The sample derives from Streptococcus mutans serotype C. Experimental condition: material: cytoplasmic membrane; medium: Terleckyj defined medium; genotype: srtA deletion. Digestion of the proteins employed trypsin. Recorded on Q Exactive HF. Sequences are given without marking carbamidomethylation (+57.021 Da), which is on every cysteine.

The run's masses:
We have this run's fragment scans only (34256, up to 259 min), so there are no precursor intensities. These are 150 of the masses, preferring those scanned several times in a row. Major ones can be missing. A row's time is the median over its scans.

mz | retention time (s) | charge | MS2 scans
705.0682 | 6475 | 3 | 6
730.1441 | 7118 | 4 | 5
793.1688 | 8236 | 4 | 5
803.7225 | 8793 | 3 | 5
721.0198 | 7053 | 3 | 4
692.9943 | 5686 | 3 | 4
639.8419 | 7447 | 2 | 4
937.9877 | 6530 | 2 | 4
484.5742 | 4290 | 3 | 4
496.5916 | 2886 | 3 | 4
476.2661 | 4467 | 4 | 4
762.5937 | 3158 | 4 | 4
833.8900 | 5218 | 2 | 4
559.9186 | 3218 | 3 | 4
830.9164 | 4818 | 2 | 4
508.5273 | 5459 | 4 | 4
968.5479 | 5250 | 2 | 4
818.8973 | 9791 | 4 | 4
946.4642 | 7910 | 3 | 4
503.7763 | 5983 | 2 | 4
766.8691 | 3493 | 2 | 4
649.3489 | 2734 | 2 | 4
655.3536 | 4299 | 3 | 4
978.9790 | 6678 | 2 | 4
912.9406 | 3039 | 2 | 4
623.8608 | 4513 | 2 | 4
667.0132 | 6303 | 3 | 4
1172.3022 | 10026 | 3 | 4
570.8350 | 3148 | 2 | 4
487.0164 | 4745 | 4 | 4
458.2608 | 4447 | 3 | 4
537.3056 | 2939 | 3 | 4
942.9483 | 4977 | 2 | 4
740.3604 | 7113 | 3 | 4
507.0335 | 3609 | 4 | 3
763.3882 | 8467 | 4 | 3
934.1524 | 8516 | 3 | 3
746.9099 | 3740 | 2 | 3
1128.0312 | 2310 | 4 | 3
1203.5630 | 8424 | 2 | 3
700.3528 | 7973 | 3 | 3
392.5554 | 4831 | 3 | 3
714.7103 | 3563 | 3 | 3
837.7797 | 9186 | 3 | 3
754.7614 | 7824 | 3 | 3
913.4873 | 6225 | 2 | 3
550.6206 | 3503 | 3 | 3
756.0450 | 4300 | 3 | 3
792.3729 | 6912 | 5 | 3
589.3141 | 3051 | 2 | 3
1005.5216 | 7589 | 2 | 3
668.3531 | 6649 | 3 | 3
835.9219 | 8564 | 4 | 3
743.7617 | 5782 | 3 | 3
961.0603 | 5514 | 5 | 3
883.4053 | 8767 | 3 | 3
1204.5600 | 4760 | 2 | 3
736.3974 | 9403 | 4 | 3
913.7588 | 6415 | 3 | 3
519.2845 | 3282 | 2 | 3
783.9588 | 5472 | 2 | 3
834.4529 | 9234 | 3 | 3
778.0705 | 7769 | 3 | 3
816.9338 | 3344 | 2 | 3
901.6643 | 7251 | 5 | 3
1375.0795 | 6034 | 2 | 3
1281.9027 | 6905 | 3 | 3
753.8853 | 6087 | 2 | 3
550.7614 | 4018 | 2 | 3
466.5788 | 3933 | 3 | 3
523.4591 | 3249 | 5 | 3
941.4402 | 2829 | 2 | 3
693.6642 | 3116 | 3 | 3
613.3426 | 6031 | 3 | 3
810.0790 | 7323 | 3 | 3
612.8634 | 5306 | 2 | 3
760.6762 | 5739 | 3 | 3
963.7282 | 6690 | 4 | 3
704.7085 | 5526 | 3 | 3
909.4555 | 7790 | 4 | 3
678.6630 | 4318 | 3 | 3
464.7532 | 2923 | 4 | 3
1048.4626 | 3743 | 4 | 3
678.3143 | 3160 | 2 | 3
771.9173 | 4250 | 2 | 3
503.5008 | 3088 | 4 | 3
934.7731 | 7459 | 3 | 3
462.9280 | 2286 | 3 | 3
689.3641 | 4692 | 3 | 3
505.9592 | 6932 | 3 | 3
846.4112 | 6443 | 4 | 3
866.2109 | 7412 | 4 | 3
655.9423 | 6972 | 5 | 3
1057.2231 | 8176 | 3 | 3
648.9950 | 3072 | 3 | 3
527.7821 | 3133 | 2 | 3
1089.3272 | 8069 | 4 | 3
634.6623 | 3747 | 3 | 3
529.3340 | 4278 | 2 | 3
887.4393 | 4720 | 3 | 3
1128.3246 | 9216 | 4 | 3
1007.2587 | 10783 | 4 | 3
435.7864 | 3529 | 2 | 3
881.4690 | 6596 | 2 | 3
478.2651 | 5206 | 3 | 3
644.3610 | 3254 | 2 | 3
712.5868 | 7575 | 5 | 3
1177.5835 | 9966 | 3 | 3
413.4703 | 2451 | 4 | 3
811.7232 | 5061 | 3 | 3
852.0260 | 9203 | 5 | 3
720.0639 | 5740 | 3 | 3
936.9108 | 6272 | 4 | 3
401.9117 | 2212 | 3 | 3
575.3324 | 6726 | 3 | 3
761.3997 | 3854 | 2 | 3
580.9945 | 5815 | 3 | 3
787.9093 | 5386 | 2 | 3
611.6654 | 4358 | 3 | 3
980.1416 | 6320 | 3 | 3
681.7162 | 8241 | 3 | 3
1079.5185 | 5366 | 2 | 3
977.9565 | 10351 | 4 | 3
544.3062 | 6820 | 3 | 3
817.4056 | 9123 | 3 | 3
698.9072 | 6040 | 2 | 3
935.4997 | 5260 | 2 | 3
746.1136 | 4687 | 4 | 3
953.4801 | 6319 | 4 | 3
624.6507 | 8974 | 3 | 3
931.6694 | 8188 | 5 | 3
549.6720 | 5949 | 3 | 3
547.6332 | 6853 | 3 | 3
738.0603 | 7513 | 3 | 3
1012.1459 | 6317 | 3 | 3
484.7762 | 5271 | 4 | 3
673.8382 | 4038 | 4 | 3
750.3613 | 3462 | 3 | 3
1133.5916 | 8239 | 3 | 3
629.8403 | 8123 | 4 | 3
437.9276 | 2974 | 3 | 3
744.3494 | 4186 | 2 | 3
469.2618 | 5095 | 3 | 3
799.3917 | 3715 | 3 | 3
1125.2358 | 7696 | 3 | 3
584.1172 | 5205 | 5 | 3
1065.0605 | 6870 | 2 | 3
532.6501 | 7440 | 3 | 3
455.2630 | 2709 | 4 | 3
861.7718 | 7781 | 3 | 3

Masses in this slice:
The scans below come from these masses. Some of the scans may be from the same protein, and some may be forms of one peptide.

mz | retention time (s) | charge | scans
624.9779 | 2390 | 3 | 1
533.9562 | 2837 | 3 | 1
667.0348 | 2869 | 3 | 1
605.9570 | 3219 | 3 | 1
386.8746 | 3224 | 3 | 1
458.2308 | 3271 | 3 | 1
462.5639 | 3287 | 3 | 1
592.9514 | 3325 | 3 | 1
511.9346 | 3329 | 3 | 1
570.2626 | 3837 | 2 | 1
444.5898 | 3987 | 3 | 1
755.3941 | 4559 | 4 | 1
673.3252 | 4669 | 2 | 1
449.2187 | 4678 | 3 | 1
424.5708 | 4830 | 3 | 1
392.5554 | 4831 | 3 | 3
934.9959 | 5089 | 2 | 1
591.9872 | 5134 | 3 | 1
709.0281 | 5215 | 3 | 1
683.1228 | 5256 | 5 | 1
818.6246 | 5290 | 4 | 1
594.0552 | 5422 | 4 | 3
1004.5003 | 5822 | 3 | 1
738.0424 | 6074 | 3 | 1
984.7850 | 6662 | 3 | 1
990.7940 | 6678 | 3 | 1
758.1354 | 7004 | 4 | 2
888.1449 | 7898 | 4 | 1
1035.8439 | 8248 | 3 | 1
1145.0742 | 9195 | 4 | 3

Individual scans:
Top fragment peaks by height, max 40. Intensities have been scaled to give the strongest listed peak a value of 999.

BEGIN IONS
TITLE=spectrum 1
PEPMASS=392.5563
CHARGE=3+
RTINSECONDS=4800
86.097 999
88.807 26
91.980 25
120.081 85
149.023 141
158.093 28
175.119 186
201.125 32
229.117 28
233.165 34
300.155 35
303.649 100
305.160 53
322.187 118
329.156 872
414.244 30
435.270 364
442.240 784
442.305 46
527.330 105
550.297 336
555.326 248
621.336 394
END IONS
Peaks accounted for:
imm. L/I 86.097
b3 329.156
b4 442.240
y5 621.336
y3 435.270
y4 550.297
b5 555.326
y1 175.119
y2 322.187
a5 527.330
imm. F 120.081
y2-NH3 305.160
LAD internal 300.155
DI-CO internal 201.125
a4 414.244
DI internal 229.117
y1-NH3 158.093
Plausible peptides:
1. RGDILADLFR (99%)

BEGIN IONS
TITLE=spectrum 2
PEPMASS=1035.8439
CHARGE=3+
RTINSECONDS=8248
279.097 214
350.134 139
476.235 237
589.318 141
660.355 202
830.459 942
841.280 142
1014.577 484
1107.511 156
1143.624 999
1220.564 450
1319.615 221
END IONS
Peaks accounted for:
y11 1143.624
y8 830.459
y10 1014.577
b10 1220.564
y4 476.235
b2 279.097
y6 660.355
y5 589.318
b3 350.134
Plausible peptides:
1. YDAYGWHTILVEDGNNIEAIGLAIEEAK selected as M+1 (90%)

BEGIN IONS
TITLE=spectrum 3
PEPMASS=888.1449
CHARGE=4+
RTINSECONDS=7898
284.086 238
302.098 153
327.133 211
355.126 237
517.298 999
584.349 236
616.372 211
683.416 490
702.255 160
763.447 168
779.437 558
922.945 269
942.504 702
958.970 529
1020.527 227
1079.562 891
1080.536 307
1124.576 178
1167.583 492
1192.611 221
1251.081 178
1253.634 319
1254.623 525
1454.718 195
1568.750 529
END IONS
Peaks accounted for:
y8 1079.562
y7 942.504
y6 779.437
y12 1568.750
y14 2+ 922.945
b3-H2O 284.086
b4-H2O 355.126
YY internal 327.133
y5 616.372
y20 2+ 1251.081
b7 702.255
b3 302.098
Plausible peptides:
1. EGDAVDDEFAPN(deam)MNQAYIDCTLHYYQSLLR (20%)
2. EGDAVDDEFAPNMN(deam)QAYIDCTLHYYQSLLR (15%)
3. EGDAVDDEFAPNMNQ(deam)AYIDCTLHYYQSLLR (5%)
Too few site-determining ions to place the modification firmly.

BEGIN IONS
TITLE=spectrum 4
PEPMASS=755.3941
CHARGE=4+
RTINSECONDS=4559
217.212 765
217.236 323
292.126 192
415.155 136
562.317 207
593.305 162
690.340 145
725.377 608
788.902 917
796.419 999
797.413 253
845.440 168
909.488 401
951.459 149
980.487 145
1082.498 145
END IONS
Peaks accounted for:
y7 796.419
b15 2+ 788.902
y6 725.377
y8 909.488
y5 562.317
YQ internal 292.126
b16 2+ 845.440
ANND internal 415.155
Plausible peptides:
1. VVGQGTHKELLANNDIYQEIAYSQLSK (60%)

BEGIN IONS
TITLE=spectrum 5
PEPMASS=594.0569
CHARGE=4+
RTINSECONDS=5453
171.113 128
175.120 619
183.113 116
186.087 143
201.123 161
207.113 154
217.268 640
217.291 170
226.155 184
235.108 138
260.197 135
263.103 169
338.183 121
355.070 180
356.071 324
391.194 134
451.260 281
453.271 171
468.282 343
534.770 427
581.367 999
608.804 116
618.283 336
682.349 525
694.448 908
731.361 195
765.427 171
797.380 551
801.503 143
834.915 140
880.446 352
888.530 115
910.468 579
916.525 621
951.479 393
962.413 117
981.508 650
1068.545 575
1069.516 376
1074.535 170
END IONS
Peaks accounted for:
b5 581.367
b6 694.448
y8 981.508
y1 175.120
y7 910.468
y9 1068.545
y6 797.380
y5 682.349
y9 2+ 534.770
b4 468.282
b4-NH3 451.260
b2 226.155
PEIL internal 453.271
y18 2+ 1074.535
FD internal 263.103
SF-CO internal 207.113
SF internal 235.108
y3 391.194
Plausible peptides:
1. KPEILIFDDSFSALDYKTDR (99%)

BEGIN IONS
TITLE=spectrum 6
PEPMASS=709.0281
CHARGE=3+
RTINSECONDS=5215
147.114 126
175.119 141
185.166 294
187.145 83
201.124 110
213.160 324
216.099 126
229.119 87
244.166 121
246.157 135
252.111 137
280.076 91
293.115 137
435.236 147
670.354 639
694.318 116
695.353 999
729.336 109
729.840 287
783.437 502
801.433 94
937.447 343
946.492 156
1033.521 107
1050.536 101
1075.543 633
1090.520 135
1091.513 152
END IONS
Peaks accounted for:
y5 695.353
b6 670.354
b9 1075.543
b7 783.437
y7 937.447
b8 946.492
y3 435.236
y1 175.119
YE internal 293.115
DI-CO internal 201.124
y8-NH3 1033.521
y8 1050.536
DI internal 229.119
Plausible peptides:
1. RGDILDIYEINQPYPYR (99%)

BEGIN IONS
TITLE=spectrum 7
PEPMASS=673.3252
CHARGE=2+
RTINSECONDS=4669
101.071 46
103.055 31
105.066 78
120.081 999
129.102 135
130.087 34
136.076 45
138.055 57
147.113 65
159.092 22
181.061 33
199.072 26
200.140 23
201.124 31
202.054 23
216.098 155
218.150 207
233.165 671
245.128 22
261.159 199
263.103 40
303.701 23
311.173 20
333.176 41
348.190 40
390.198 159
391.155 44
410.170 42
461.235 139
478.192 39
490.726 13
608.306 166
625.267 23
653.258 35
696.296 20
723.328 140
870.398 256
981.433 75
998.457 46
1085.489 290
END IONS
Peaks accounted for:
imm. F 120.081
a2 233.165
y10 1085.489
y8 870.398
y2 218.150
b2 261.159
y6 608.306
y4 390.198
SQ internal 216.098
y7 723.328
y5 461.235
y1-H2O 129.102
y9-NH3 981.433
y1 147.113
y9 998.457
imm. Q 101.071
FDF internal 410.170
y3 333.176
b3 348.190
FD internal 263.103
SQFD internal 478.192
y1-NH3 130.087
y2-NH3 201.124
y2-H2O 200.140
y9-H2O 2+ 490.726
Plausible peptides:
1. FLSQFDFAGDAK (99%)

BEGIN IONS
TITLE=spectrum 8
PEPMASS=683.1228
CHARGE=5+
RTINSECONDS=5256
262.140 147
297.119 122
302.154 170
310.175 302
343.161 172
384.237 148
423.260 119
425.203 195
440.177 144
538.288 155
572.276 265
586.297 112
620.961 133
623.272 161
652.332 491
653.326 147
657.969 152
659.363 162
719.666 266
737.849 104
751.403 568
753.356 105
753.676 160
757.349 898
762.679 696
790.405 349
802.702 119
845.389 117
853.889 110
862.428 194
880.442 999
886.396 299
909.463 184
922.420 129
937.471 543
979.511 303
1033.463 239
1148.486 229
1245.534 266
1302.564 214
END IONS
Peaks accounted for:
y7 880.442
b21 3+ 762.679
y6 751.403
b9 937.471
y5 652.332
b8 790.405
y8 979.511
y2 310.175
b20 3+ 719.666
y7-H2O 862.428
EVN internal 343.161
b7 659.363
y4 538.288
b18 3+ 657.969
b4 384.237
b17 2+ 922.420
y3 423.260
b16-NH3 2+ 845.389
b11 2+ 586.297
b16 2+ 853.889
b14 2+ 737.849
Plausible peptides:
1. RGVAFGAMFPHSTDTMHQANEFVEVNDLYK (99%)
Probable co-eluting peptide: GIMMENAGPDFEGQFYDK, 3+, precursor 683.63. Ions: y2 262.140, b3 302.154, y3 425.203, y4 572.276, y6 757.349, y7 886.396, y8 1033.463, y9 1148.486, y11 1302.564

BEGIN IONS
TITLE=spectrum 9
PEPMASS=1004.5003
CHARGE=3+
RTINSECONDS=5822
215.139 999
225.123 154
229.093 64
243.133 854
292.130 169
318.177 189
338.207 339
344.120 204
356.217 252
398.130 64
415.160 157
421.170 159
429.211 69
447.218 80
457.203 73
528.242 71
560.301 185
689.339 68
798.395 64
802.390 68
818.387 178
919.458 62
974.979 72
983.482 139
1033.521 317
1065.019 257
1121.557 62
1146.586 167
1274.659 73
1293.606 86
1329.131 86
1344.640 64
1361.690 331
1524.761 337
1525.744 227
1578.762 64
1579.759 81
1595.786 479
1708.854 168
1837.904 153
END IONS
Peaks accounted for:
a2 215.139
b2 243.133
y14 1595.786
b3-H2O 338.207
y13 1524.761
y12 1361.690
y9 1033.521
y18 2+ 1065.019
b3 356.217
NND internal 344.120
y3 318.177
y5 560.301
y7 818.387
YQ internal 292.130
y15 1708.854
y10 1146.586
YQE internal 421.170
b2-H2O 225.123
y16 1837.904
y17 2+ 983.482
y14-NH3 iso1 1579.759
y4 447.218
y11 1274.659
NNDI internal 457.203
y17-NH3 2+ 974.979
y4-H2O 429.211
y6 689.339
y12-NH3 1344.640
NN internal 229.093
y14 2+ 798.395
y14-NH3 1578.762
y16 2+ 919.458
y19 2+ 1121.557
Plausible peptides:
1. ELLANNDIYQEIAYSQLSKEELENGK (99%)

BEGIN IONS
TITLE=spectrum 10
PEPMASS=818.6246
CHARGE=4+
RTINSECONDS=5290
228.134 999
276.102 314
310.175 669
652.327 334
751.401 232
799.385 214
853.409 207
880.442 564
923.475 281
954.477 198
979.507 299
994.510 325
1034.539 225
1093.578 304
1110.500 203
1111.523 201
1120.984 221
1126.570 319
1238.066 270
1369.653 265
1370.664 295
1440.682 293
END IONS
Relative to scan 8, this peptide measures about 140.11 Da lighter. Shared peaks include that scan's y2, y5, y6, y7 and y8.
Peaks accounted for:
b3 228.134
y2 310.175
y7 880.442
y5 652.327
y9 1126.570
GAM(ox) internal 276.102
y8 979.507
y11 iso1 1370.664
y12 1440.682
y21 2+ 1238.066
y11 1369.653
y6 751.401
y14 2+ 853.409
Plausible peptides:
1. GVAFGAM(ox)FPHSTDTMHQANEFVEVNDLYK (70%)
2. GVAFGAMFPHSTDTM(ox)HQANEFVEVNDLYK (15%)
Too few site-determining ions to place the modification firmly.

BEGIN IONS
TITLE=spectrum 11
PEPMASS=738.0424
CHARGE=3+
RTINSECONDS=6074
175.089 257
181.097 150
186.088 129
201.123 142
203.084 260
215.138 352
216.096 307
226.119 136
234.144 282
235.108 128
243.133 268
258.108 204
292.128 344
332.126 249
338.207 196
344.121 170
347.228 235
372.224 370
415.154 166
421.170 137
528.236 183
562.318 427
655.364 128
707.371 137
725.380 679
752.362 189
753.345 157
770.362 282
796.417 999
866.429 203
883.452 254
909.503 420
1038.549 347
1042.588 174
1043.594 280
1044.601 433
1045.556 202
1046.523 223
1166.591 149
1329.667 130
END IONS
Compared with scan 9, the neutral mass is about 799.37 Da lighter. The peaks in common include that scan's b2. Moved by the same mass: scan 9's y9 to 234.144 (y2 here), y12 to 562.318 (y5 here), y13 to 725.380 (y6 here), y14 to 796.417 (y7 here), y16 to 1038.549 (y9 here).
Peaks accounted for:
y7 796.417
y6 725.380
y5 562.318
y8 909.503
a2 215.138
y9 1038.549
YQ internal 292.128
SQ internal 216.096
y2 234.144
b7 770.362
b2 243.133
b8 883.452
y3 347.228
b9 1046.523
QE internal 258.108
b8-NH3 866.429
b3-H2O 338.207
b7-H2O 752.362
NND internal 344.121
ANND internal 415.154
b7-NH3 753.345
y10 1166.591
LS internal 201.123
YQE internal 421.170
y6-H2O 707.371
y11 1329.667
AN internal 186.088
AY internal 235.108
Plausible peptides:
1. ELLANNDIYQEIAYSQLSK (99%)

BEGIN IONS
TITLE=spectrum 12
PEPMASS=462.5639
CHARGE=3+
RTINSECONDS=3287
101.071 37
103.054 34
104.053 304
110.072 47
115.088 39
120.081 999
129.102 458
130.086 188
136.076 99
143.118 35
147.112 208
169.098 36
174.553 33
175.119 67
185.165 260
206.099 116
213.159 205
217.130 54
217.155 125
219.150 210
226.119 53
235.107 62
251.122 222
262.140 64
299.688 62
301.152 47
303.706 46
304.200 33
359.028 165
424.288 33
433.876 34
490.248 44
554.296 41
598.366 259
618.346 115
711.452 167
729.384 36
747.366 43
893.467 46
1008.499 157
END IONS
Peaks accounted for:
imm. F 120.081
y1-H2O 129.102
imm. M 104.053
a2 251.122
y1 147.112
y1-NH3 130.086
y8 1008.499
y5 618.346
y2 262.140
y7 893.467
y4 490.248
y9 2+ 554.296
imm. Q 101.071
y6-NH3 729.384
Plausible peptides:
1. MFVDFQKEVDK (99%)

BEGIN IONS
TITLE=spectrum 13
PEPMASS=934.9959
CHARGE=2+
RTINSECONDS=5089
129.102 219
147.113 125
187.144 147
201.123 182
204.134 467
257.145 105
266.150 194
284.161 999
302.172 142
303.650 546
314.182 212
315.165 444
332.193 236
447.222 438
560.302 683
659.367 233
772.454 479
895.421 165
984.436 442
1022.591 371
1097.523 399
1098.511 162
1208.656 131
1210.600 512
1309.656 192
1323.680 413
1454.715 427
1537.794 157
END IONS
Peaks accounted for:
b3-H2O 284.161
y5 560.302
b11 1210.600
y7 772.454
y2 204.134
y3-NH3 315.165
b9 984.436
y4 447.222
y13 1454.715
y12 1323.680
b10 1097.523
y9 1022.591
y3 332.193
y6 659.367
y1-H2O 129.102
y3-H2O 314.182
b12 1309.656
b2 201.123
b14 1537.794
b3 302.172
y11 1208.656
y1 147.113
Plausible peptides:
1. ISTIMDADHILVLDQGK (99%)

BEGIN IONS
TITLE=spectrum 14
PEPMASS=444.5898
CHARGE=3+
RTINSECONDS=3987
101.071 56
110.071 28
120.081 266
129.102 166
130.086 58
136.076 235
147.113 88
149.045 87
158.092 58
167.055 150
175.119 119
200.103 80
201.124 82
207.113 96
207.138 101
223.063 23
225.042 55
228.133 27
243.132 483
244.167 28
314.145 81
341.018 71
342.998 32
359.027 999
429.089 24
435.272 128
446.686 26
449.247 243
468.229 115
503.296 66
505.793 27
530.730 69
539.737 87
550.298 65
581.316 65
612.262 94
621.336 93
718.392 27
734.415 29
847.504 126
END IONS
Compared with scan 1, this peptide measures about 156.10 Da heavier. The peaks in common include that scan's y1, y3, y4 and y5.
Peaks accounted for:
b4 2+ 243.132
imm. F 120.081
b8 2+ 449.247
y3 435.272
y7 847.504
y1 175.119
b4-NH3 468.229
y5 621.336
b5-NH3 581.316
y4 550.298
y1-NH3 158.092
y6 734.415
b9 2+ 505.793
Plausible peptides:
1. RRGDILADLFR (99%)

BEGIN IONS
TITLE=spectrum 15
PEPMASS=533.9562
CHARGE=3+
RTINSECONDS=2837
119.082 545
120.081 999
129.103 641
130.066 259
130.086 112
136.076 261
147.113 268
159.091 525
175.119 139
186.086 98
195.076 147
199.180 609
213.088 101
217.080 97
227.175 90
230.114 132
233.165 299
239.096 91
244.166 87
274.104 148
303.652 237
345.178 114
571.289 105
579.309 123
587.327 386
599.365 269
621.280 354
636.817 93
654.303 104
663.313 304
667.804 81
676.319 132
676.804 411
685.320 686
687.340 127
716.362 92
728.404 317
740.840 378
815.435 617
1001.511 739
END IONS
Peaks accounted for:
b9 1001.511
y1-H2O 129.103
y7 815.435
a2 199.180
imm. W 159.091
y6 728.404
y5 599.365
y1 147.113
TDG internal 274.104
y12 2+ 687.340
y10 2+ 579.309
y1-NH3 130.086
y11 2+ 636.817
b2 227.175
y2 244.166
Plausible peptides:
1. ILTDGVWSEQARPK (99%)

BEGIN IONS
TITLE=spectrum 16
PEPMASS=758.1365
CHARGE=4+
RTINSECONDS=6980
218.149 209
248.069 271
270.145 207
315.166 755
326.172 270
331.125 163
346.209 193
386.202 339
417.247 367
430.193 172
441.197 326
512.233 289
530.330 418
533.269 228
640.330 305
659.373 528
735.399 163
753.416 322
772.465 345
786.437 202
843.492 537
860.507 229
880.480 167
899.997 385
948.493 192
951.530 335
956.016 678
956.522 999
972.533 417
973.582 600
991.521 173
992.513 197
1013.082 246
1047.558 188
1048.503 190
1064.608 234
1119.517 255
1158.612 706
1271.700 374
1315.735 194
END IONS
Peaks accounted for:
y17 2+ iso1 956.522
b3 315.166
y10 1158.612
y17 2+ 956.016
y8 843.492
y6 659.373
y5 530.330
y9 972.533
y11 1271.700
y4 417.247
y7 772.465
b4 386.202
PLDD internal 441.197
PLDDAK internal 640.330
PLDDA internal 512.233
PLD internal 326.172
b11 1119.517
b5 533.269
y2 218.149
y3 346.209
y18 2+ 991.521
DDAK internal 430.193
QSD internal 331.125
Plausible peptides:
1. SNIAFGQSDQAPLDDAKIWEALELAQAK (99%)

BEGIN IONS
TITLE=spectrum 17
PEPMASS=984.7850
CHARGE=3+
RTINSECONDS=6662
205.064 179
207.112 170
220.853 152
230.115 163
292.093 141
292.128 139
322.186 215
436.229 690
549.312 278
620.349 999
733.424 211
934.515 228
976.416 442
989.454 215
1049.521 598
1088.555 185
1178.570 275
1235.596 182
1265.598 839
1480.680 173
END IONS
Peaks accounted for:
y5 620.349
y11 1265.598
y3 436.229
y9 1049.521
b10 976.416
y4 549.312
y10 1178.570
y8 934.515
y2 322.186
y6 733.424
b2 205.064
y13 1480.680
b3 292.093
Plausible peptides:
1. M(ox)GSVSMNPGVFSFDSQSEDNSIALNFR (85%)

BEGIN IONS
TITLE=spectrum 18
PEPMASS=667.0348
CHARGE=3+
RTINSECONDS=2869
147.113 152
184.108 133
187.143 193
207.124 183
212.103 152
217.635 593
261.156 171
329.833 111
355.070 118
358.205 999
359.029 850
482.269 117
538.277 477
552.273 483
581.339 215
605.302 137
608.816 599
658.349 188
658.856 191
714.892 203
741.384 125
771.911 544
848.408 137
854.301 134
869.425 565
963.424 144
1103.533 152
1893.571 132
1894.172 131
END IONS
Peaks accounted for:
y3 358.205
b10 2+ 608.816
b7 869.425
b13 2+ 771.911
b9 2+ 552.273
b5 581.339
b12 2+ 714.892
b11 2+ iso1 658.856
b11 2+ 658.349
y2 261.156
y1 147.113
PN internal 212.103
b9 1103.533
PN-CO internal 184.108
b4 482.269
Plausible peptides:
1. REPVVCQPHLVLNVPNK (99%)

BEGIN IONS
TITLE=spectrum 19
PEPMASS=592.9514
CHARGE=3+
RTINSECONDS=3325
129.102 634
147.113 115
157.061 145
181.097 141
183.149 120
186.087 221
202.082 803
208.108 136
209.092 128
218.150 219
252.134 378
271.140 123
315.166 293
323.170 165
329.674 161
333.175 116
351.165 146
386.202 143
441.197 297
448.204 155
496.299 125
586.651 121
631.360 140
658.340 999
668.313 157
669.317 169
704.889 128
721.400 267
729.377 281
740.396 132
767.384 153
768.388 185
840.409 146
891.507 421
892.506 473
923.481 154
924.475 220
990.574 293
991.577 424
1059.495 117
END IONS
Relative to scan 16, the neutral mass is about 1252.68 Da lighter. Recurring here: that scan's b3, b4 and y2. Moved by the same mass, divided by the ion's charge: that scan's y17 2+ to 329.674 (y6 2+ here).
Peaks accounted for:
y6 658.340
b2 202.082
y1-H2O 129.102
PLDD internal 441.197
b3 315.166
y7 729.377
y2 218.150
y6 2+ 329.674
y4 448.204
y8-NH3 840.409
b4 386.202
y10 1059.495
y3 333.175
y1 147.113
Plausible peptides:
1. SNIAFGQSDQAPLDDAK (99%)

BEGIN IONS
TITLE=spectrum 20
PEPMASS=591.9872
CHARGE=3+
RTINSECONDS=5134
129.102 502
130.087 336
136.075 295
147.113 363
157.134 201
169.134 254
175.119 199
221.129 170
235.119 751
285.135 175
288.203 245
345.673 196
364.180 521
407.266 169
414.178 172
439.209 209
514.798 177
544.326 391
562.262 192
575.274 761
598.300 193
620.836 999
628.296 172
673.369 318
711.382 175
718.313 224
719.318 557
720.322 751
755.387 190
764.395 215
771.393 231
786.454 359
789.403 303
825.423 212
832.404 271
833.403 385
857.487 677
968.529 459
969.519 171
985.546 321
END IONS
Peaks accounted for:
b6-H2O 575.274
b2 235.119
y7 857.487
b3-H2O 364.180
y1-H2O 129.102
y8-NH3 968.529
y4 544.326
y1 147.113
y6 786.454
y1-NH3 130.087
y8 985.546
y5 673.369
b8 789.403
b8-H2O 771.393
b4 439.209
b7 2+ 345.673
HF internal 285.135
EHF internal 414.178
y3 407.266
Plausible peptides:
1. HPFGPGPVQALEHFLK (99%)

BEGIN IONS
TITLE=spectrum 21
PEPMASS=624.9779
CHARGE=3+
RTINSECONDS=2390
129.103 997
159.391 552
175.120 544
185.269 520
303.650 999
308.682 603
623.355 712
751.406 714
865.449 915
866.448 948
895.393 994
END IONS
Peaks accounted for:
b10 895.393
y8 iso1 866.448
y8 865.449
y7 751.406
y5 623.355
y1 175.120
Plausible peptides:
1. SAHGSTPEAGINGATYLAR (90%)

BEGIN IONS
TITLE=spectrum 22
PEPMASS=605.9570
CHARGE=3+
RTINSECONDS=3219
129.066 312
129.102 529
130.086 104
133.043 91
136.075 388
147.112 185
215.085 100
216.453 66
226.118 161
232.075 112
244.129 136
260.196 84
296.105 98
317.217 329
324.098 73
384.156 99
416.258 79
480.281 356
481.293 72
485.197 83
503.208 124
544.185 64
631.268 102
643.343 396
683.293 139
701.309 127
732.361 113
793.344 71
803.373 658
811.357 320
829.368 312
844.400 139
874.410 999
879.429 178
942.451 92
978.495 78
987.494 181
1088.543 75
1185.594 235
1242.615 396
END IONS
Peaks accounted for:
y7 874.410
y6 803.373
y1-H2O 129.102
y11 1242.615
y5 643.343
imm. Y 136.075
y4 480.281
y3 317.217
b9-H2O 811.357
b9 829.368
b2 129.066
y10 1185.594
y1 147.112
y8 987.494
y15 2+ 844.400
DK internal 244.129
AC internal 232.075
y1-NH3 130.086
b7 631.268
YYG internal 384.156
CY-CO internal 296.105
b10 942.451
imm. C(cam) 133.043
y2 260.196
y9 1088.543
CY internal 324.098
CYYG internal 544.185
Plausible peptides:
1. GASDDKGPTIACYYGLK (99%)

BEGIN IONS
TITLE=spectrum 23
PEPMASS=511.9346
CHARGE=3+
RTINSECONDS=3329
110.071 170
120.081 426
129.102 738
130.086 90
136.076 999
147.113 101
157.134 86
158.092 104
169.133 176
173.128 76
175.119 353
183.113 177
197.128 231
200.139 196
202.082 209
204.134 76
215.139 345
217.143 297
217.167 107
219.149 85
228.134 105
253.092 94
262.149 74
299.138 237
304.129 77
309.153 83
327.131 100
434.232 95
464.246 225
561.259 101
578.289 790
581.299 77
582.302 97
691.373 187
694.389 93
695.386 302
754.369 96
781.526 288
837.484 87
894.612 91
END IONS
Peaks accounted for:
y5 578.289
y1 175.119
y4 464.246
a2 200.139
y6 691.373
b2 228.134
y1-NH3 158.092
y5-NH3 561.259
b7-H2O 754.369
Plausible peptides:
1. QVQSLTDALNSTTR (90%)

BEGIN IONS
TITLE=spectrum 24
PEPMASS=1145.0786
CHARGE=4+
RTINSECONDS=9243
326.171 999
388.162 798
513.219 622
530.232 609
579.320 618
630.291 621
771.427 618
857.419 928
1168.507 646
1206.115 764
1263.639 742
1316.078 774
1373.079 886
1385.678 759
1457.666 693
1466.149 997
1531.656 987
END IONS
Peaks accounted for: no assignments
Plausible peptides: unidentified

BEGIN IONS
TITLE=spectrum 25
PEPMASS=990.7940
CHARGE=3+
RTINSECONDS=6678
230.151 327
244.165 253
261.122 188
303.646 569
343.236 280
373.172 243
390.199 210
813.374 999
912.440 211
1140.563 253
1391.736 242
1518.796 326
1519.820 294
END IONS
Peaks accounted for:
y6 813.374
b2 230.151
b3 343.236
y9 1140.563
y3-NH3 373.172
y7 912.440
y3 390.199
PY internal 261.122
Plausible peptides:
1. TKLNNYYLEMMEHYLDVPYYNEK (90%)

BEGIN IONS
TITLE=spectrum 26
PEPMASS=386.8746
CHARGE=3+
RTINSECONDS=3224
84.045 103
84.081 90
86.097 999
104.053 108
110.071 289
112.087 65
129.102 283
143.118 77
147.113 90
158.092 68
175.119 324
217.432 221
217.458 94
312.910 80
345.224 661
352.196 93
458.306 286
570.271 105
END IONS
Peaks accounted for:
imm. L/I 86.097
y3 345.224
y1 175.119
imm. H 110.071
y4 458.306
imm. M 104.053
b5 570.271
b3 352.196
y1-NH3 158.092
imm. R-NH3 112.087
Plausible peptides:
1. TLHMSMLGIR (99%)

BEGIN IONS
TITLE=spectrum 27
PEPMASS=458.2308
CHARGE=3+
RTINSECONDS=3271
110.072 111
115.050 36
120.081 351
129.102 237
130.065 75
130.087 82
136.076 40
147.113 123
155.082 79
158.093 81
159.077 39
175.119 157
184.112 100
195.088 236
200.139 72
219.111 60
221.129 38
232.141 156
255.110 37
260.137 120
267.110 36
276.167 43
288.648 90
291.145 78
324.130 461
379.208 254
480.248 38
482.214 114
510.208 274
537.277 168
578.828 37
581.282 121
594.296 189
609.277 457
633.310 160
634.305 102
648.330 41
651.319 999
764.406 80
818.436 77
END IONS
Peaks accounted for:
y7 651.319
b3 324.130
b5 609.277
imm. F 120.081
b4 510.208
y3 379.208
b2 195.088
y6 594.296
y5 537.277
y7-H2O 633.310
y1 175.119
y2 232.141
y11-NH3 2+ 581.282
y5-H2O 2+ 260.137
a4 482.214
imm. H 110.072
y6-H2O 2+ 288.648
y1-NH3 158.093
y8 764.406
GT internal 159.077
HE internal 267.110
GG internal 115.050
Plausible peptides:
1. GHEWVIGGGTFGR (99%)

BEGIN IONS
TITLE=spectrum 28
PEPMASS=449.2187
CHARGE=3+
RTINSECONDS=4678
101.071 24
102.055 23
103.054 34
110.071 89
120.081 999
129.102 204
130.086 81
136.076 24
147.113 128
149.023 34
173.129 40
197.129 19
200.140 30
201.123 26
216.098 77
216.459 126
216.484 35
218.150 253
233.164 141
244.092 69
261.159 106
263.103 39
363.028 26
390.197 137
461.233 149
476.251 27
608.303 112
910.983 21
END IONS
Same neutral mass as scan 7, in a different charge state and at about the same time. The peaks in common include scan 7's b2, y1, y2, y4, y5 and y6.
Peaks accounted for:
imm. F 120.081
y2 218.150
y1-H2O 129.102
y5 461.233
a2 233.164
y4 390.197
y1 147.113
y6 608.303
b2 261.159
y1-NH3 130.086
SQ internal 216.098
AGD internal 244.092
FD internal 263.103
y2-H2O 200.140
b4 476.251
y2-NH3 201.123
imm. Q 101.071
Plausible peptides:
1. FLSQFDFAGDAK (99%)

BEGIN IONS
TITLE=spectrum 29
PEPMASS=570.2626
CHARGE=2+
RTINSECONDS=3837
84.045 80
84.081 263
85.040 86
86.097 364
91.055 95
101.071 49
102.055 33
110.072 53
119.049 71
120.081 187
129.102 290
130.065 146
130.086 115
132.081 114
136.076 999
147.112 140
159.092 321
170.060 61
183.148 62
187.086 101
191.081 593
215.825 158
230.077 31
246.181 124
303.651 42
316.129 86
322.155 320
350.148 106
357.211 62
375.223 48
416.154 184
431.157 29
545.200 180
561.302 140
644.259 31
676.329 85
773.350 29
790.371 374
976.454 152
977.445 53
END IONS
Peaks accounted for:
imm. Y 136.076
y6 790.371
imm. W 159.092
a2 322.155
y1-H2O 129.102
imm. K-NH3 84.081
WND internal 416.154
NDWE internal 545.200
y7 976.454
y1 147.112
y4 561.302
y2 246.181
y1-NH3 130.086
b2 350.148
WE internal 316.129
y5 676.329
imm. E-H2O 84.045
y3-H2O 357.211
y3 375.223
imm. E 102.055
ND internal 230.077
DWE internal 431.157
y6-NH3 773.350
Plausible peptides:
1. YWNDWEVK (99%)

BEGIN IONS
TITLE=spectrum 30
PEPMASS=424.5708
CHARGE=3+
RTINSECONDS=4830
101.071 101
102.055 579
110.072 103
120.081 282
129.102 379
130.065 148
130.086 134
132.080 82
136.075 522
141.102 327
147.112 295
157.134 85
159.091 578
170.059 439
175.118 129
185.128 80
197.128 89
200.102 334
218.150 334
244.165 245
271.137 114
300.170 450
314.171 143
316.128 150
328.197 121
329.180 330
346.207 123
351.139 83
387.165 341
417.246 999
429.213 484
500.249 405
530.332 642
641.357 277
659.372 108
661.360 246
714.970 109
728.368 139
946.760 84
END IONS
Relative to scan 16, the neutral mass is about 1757.83 Da lighter. Shared peaks include scan 16's y2, y3, y4, y5 and y6.
Peaks accounted for:
y4 417.246
y5 530.332
imm. E 102.055
imm. W 159.091
b3 429.213
b2 300.170
b4 500.249
y1-H2O 129.102
WEA internal 387.165
AQ internal 200.102
y2 218.150
y3-NH3 329.180
y1 147.112
y6-H2O 641.357
WE internal 316.128
EAL internal 314.171
y1-NH3 130.086
y3 346.207
y3-H2O 328.197
AQA internal 271.137
y6 659.372
imm. Q 101.071
AL-CO internal 157.134
AL internal 185.128
Plausible peptides:
1. IWEALELAQAK (99%)

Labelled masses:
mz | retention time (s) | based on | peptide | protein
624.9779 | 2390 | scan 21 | SAHGSTPEAGINGATYLAR | pepV
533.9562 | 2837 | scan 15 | ILTDGVWSEQARPK | thyA
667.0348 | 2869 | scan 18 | REPVVCQPHLVLNVPNK | thyA
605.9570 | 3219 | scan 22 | GASDDKGPTIACYYGLK | pepV
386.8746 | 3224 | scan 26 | TLHMSMLGIR | mfd
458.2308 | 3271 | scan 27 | GHEWVIGGGTFGR | pepV
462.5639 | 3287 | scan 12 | MFVDFQKEVDK | pepV
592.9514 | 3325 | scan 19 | SNIAFGQSDQAPLDDAK | ABC transporter, ATP-binding protein (Q8DUK5)
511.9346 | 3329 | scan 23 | QVQSLTDALNSTTR | ABC transporter, ATP-binding protein (Q8DUK5)
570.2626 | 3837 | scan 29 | YWNDWEVK | thyA
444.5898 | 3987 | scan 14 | RRGDILADLFR | pepV
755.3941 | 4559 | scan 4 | VVGQGTHKELLANNDIYQEIAYSQLSK (uncertain) | ABC transporter, ATP-binding protein (Q8DUK5), if the peptide is right
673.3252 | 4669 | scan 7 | FLSQFDFAGDAK | pepV
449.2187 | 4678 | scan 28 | FLSQFDFAGDAK | pepV
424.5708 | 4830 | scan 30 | IWEALELAQAK | ABC transporter, ATP-binding protein (Q8DUK5)
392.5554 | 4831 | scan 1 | RGDILADLFR | pepV
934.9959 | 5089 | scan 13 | ISTIMDADHILVLDQGK | ABC transporter, ATP-binding protein (Q8DUK5)
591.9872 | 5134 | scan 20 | HPFGPGPVQALEHFLK | pepV
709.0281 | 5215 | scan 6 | RGDILDIYEINQPYPYR | mfd
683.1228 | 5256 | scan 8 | RGVAFGAMFPHSTDTMHQANEFVEVNDLYK | pepV
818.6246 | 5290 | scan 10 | GVAFGAM(ox)FPHSTDTMHQANEFVEVNDLYK (site uncertain) | pepV
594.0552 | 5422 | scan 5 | KPEILIFDDSFSALDYKTDR | ABC transporter, ATP-binding protein (Q8DUK5)
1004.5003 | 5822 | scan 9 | ELLANNDIYQEIAYSQLSKEELENGK | ABC transporter, ATP-binding protein (Q8DUK5)
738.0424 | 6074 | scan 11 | ELLANNDIYQEIAYSQLSK | ABC transporter, ATP-binding protein (Q8DUK5)
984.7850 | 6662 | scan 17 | M(ox)GSVSMNPGVFSFDSQSEDNSIALNFR | pepV
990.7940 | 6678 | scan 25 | TKLNNYYLEMMEHYLDVPYYNEK | Alpha/beta hydrolase (A0AAX1K398)
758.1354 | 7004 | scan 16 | SNIAFGQSDQAPLDDAKIWEALELAQAK | ABC transporter, ATP-binding protein (Q8DUK5)
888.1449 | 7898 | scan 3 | EGDAVDDEFAPN(deam)MNQAYIDCTLHYYQSLLR (only a guess) | Alpha/beta hydrolase (A0AAX1K398), if the peptide is right
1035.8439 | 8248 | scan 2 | YDAYGWHTILVEDGNNIEAIGLAIEEAK selected as M+1 | tkt
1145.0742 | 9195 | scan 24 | unknown | -

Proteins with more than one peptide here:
- Scans 1, 7, 8, 10, 12, 14, 17, 20, 21, 22, 27 and 28: 11 peptides of Dipeptidase (pepV, Q8DTT4). These scans cover residues 1-22, 39-54, 115-131, 268-298, 326-352, 411-423 and 427-456 of its 470 residues.
- Scans 5, 9, 11, 13, 16, 19, 23 and 30: 8 peptides of ABC transporter, ATP-binding protein (SMU_922, Q8DUK5). These scans cover residues 185-198, 444-471, 509-528, 550-566 and 575-600 of its 600 residues. Scan 4 may belong here too.
- Scans 6 and 26: 2 peptides of Transcription-repair-coupling factor (mfd, A0AAX1K1B6). These scans cover residues 179-195 and 776-785 of its 1165 residues.
- Scans 15, 18 and 29: 3 peptides of Thymidylate synthase (thyA, Q8DUI4). These scans cover residues 15-28, 93-100 and 234-250 of its 279 residues.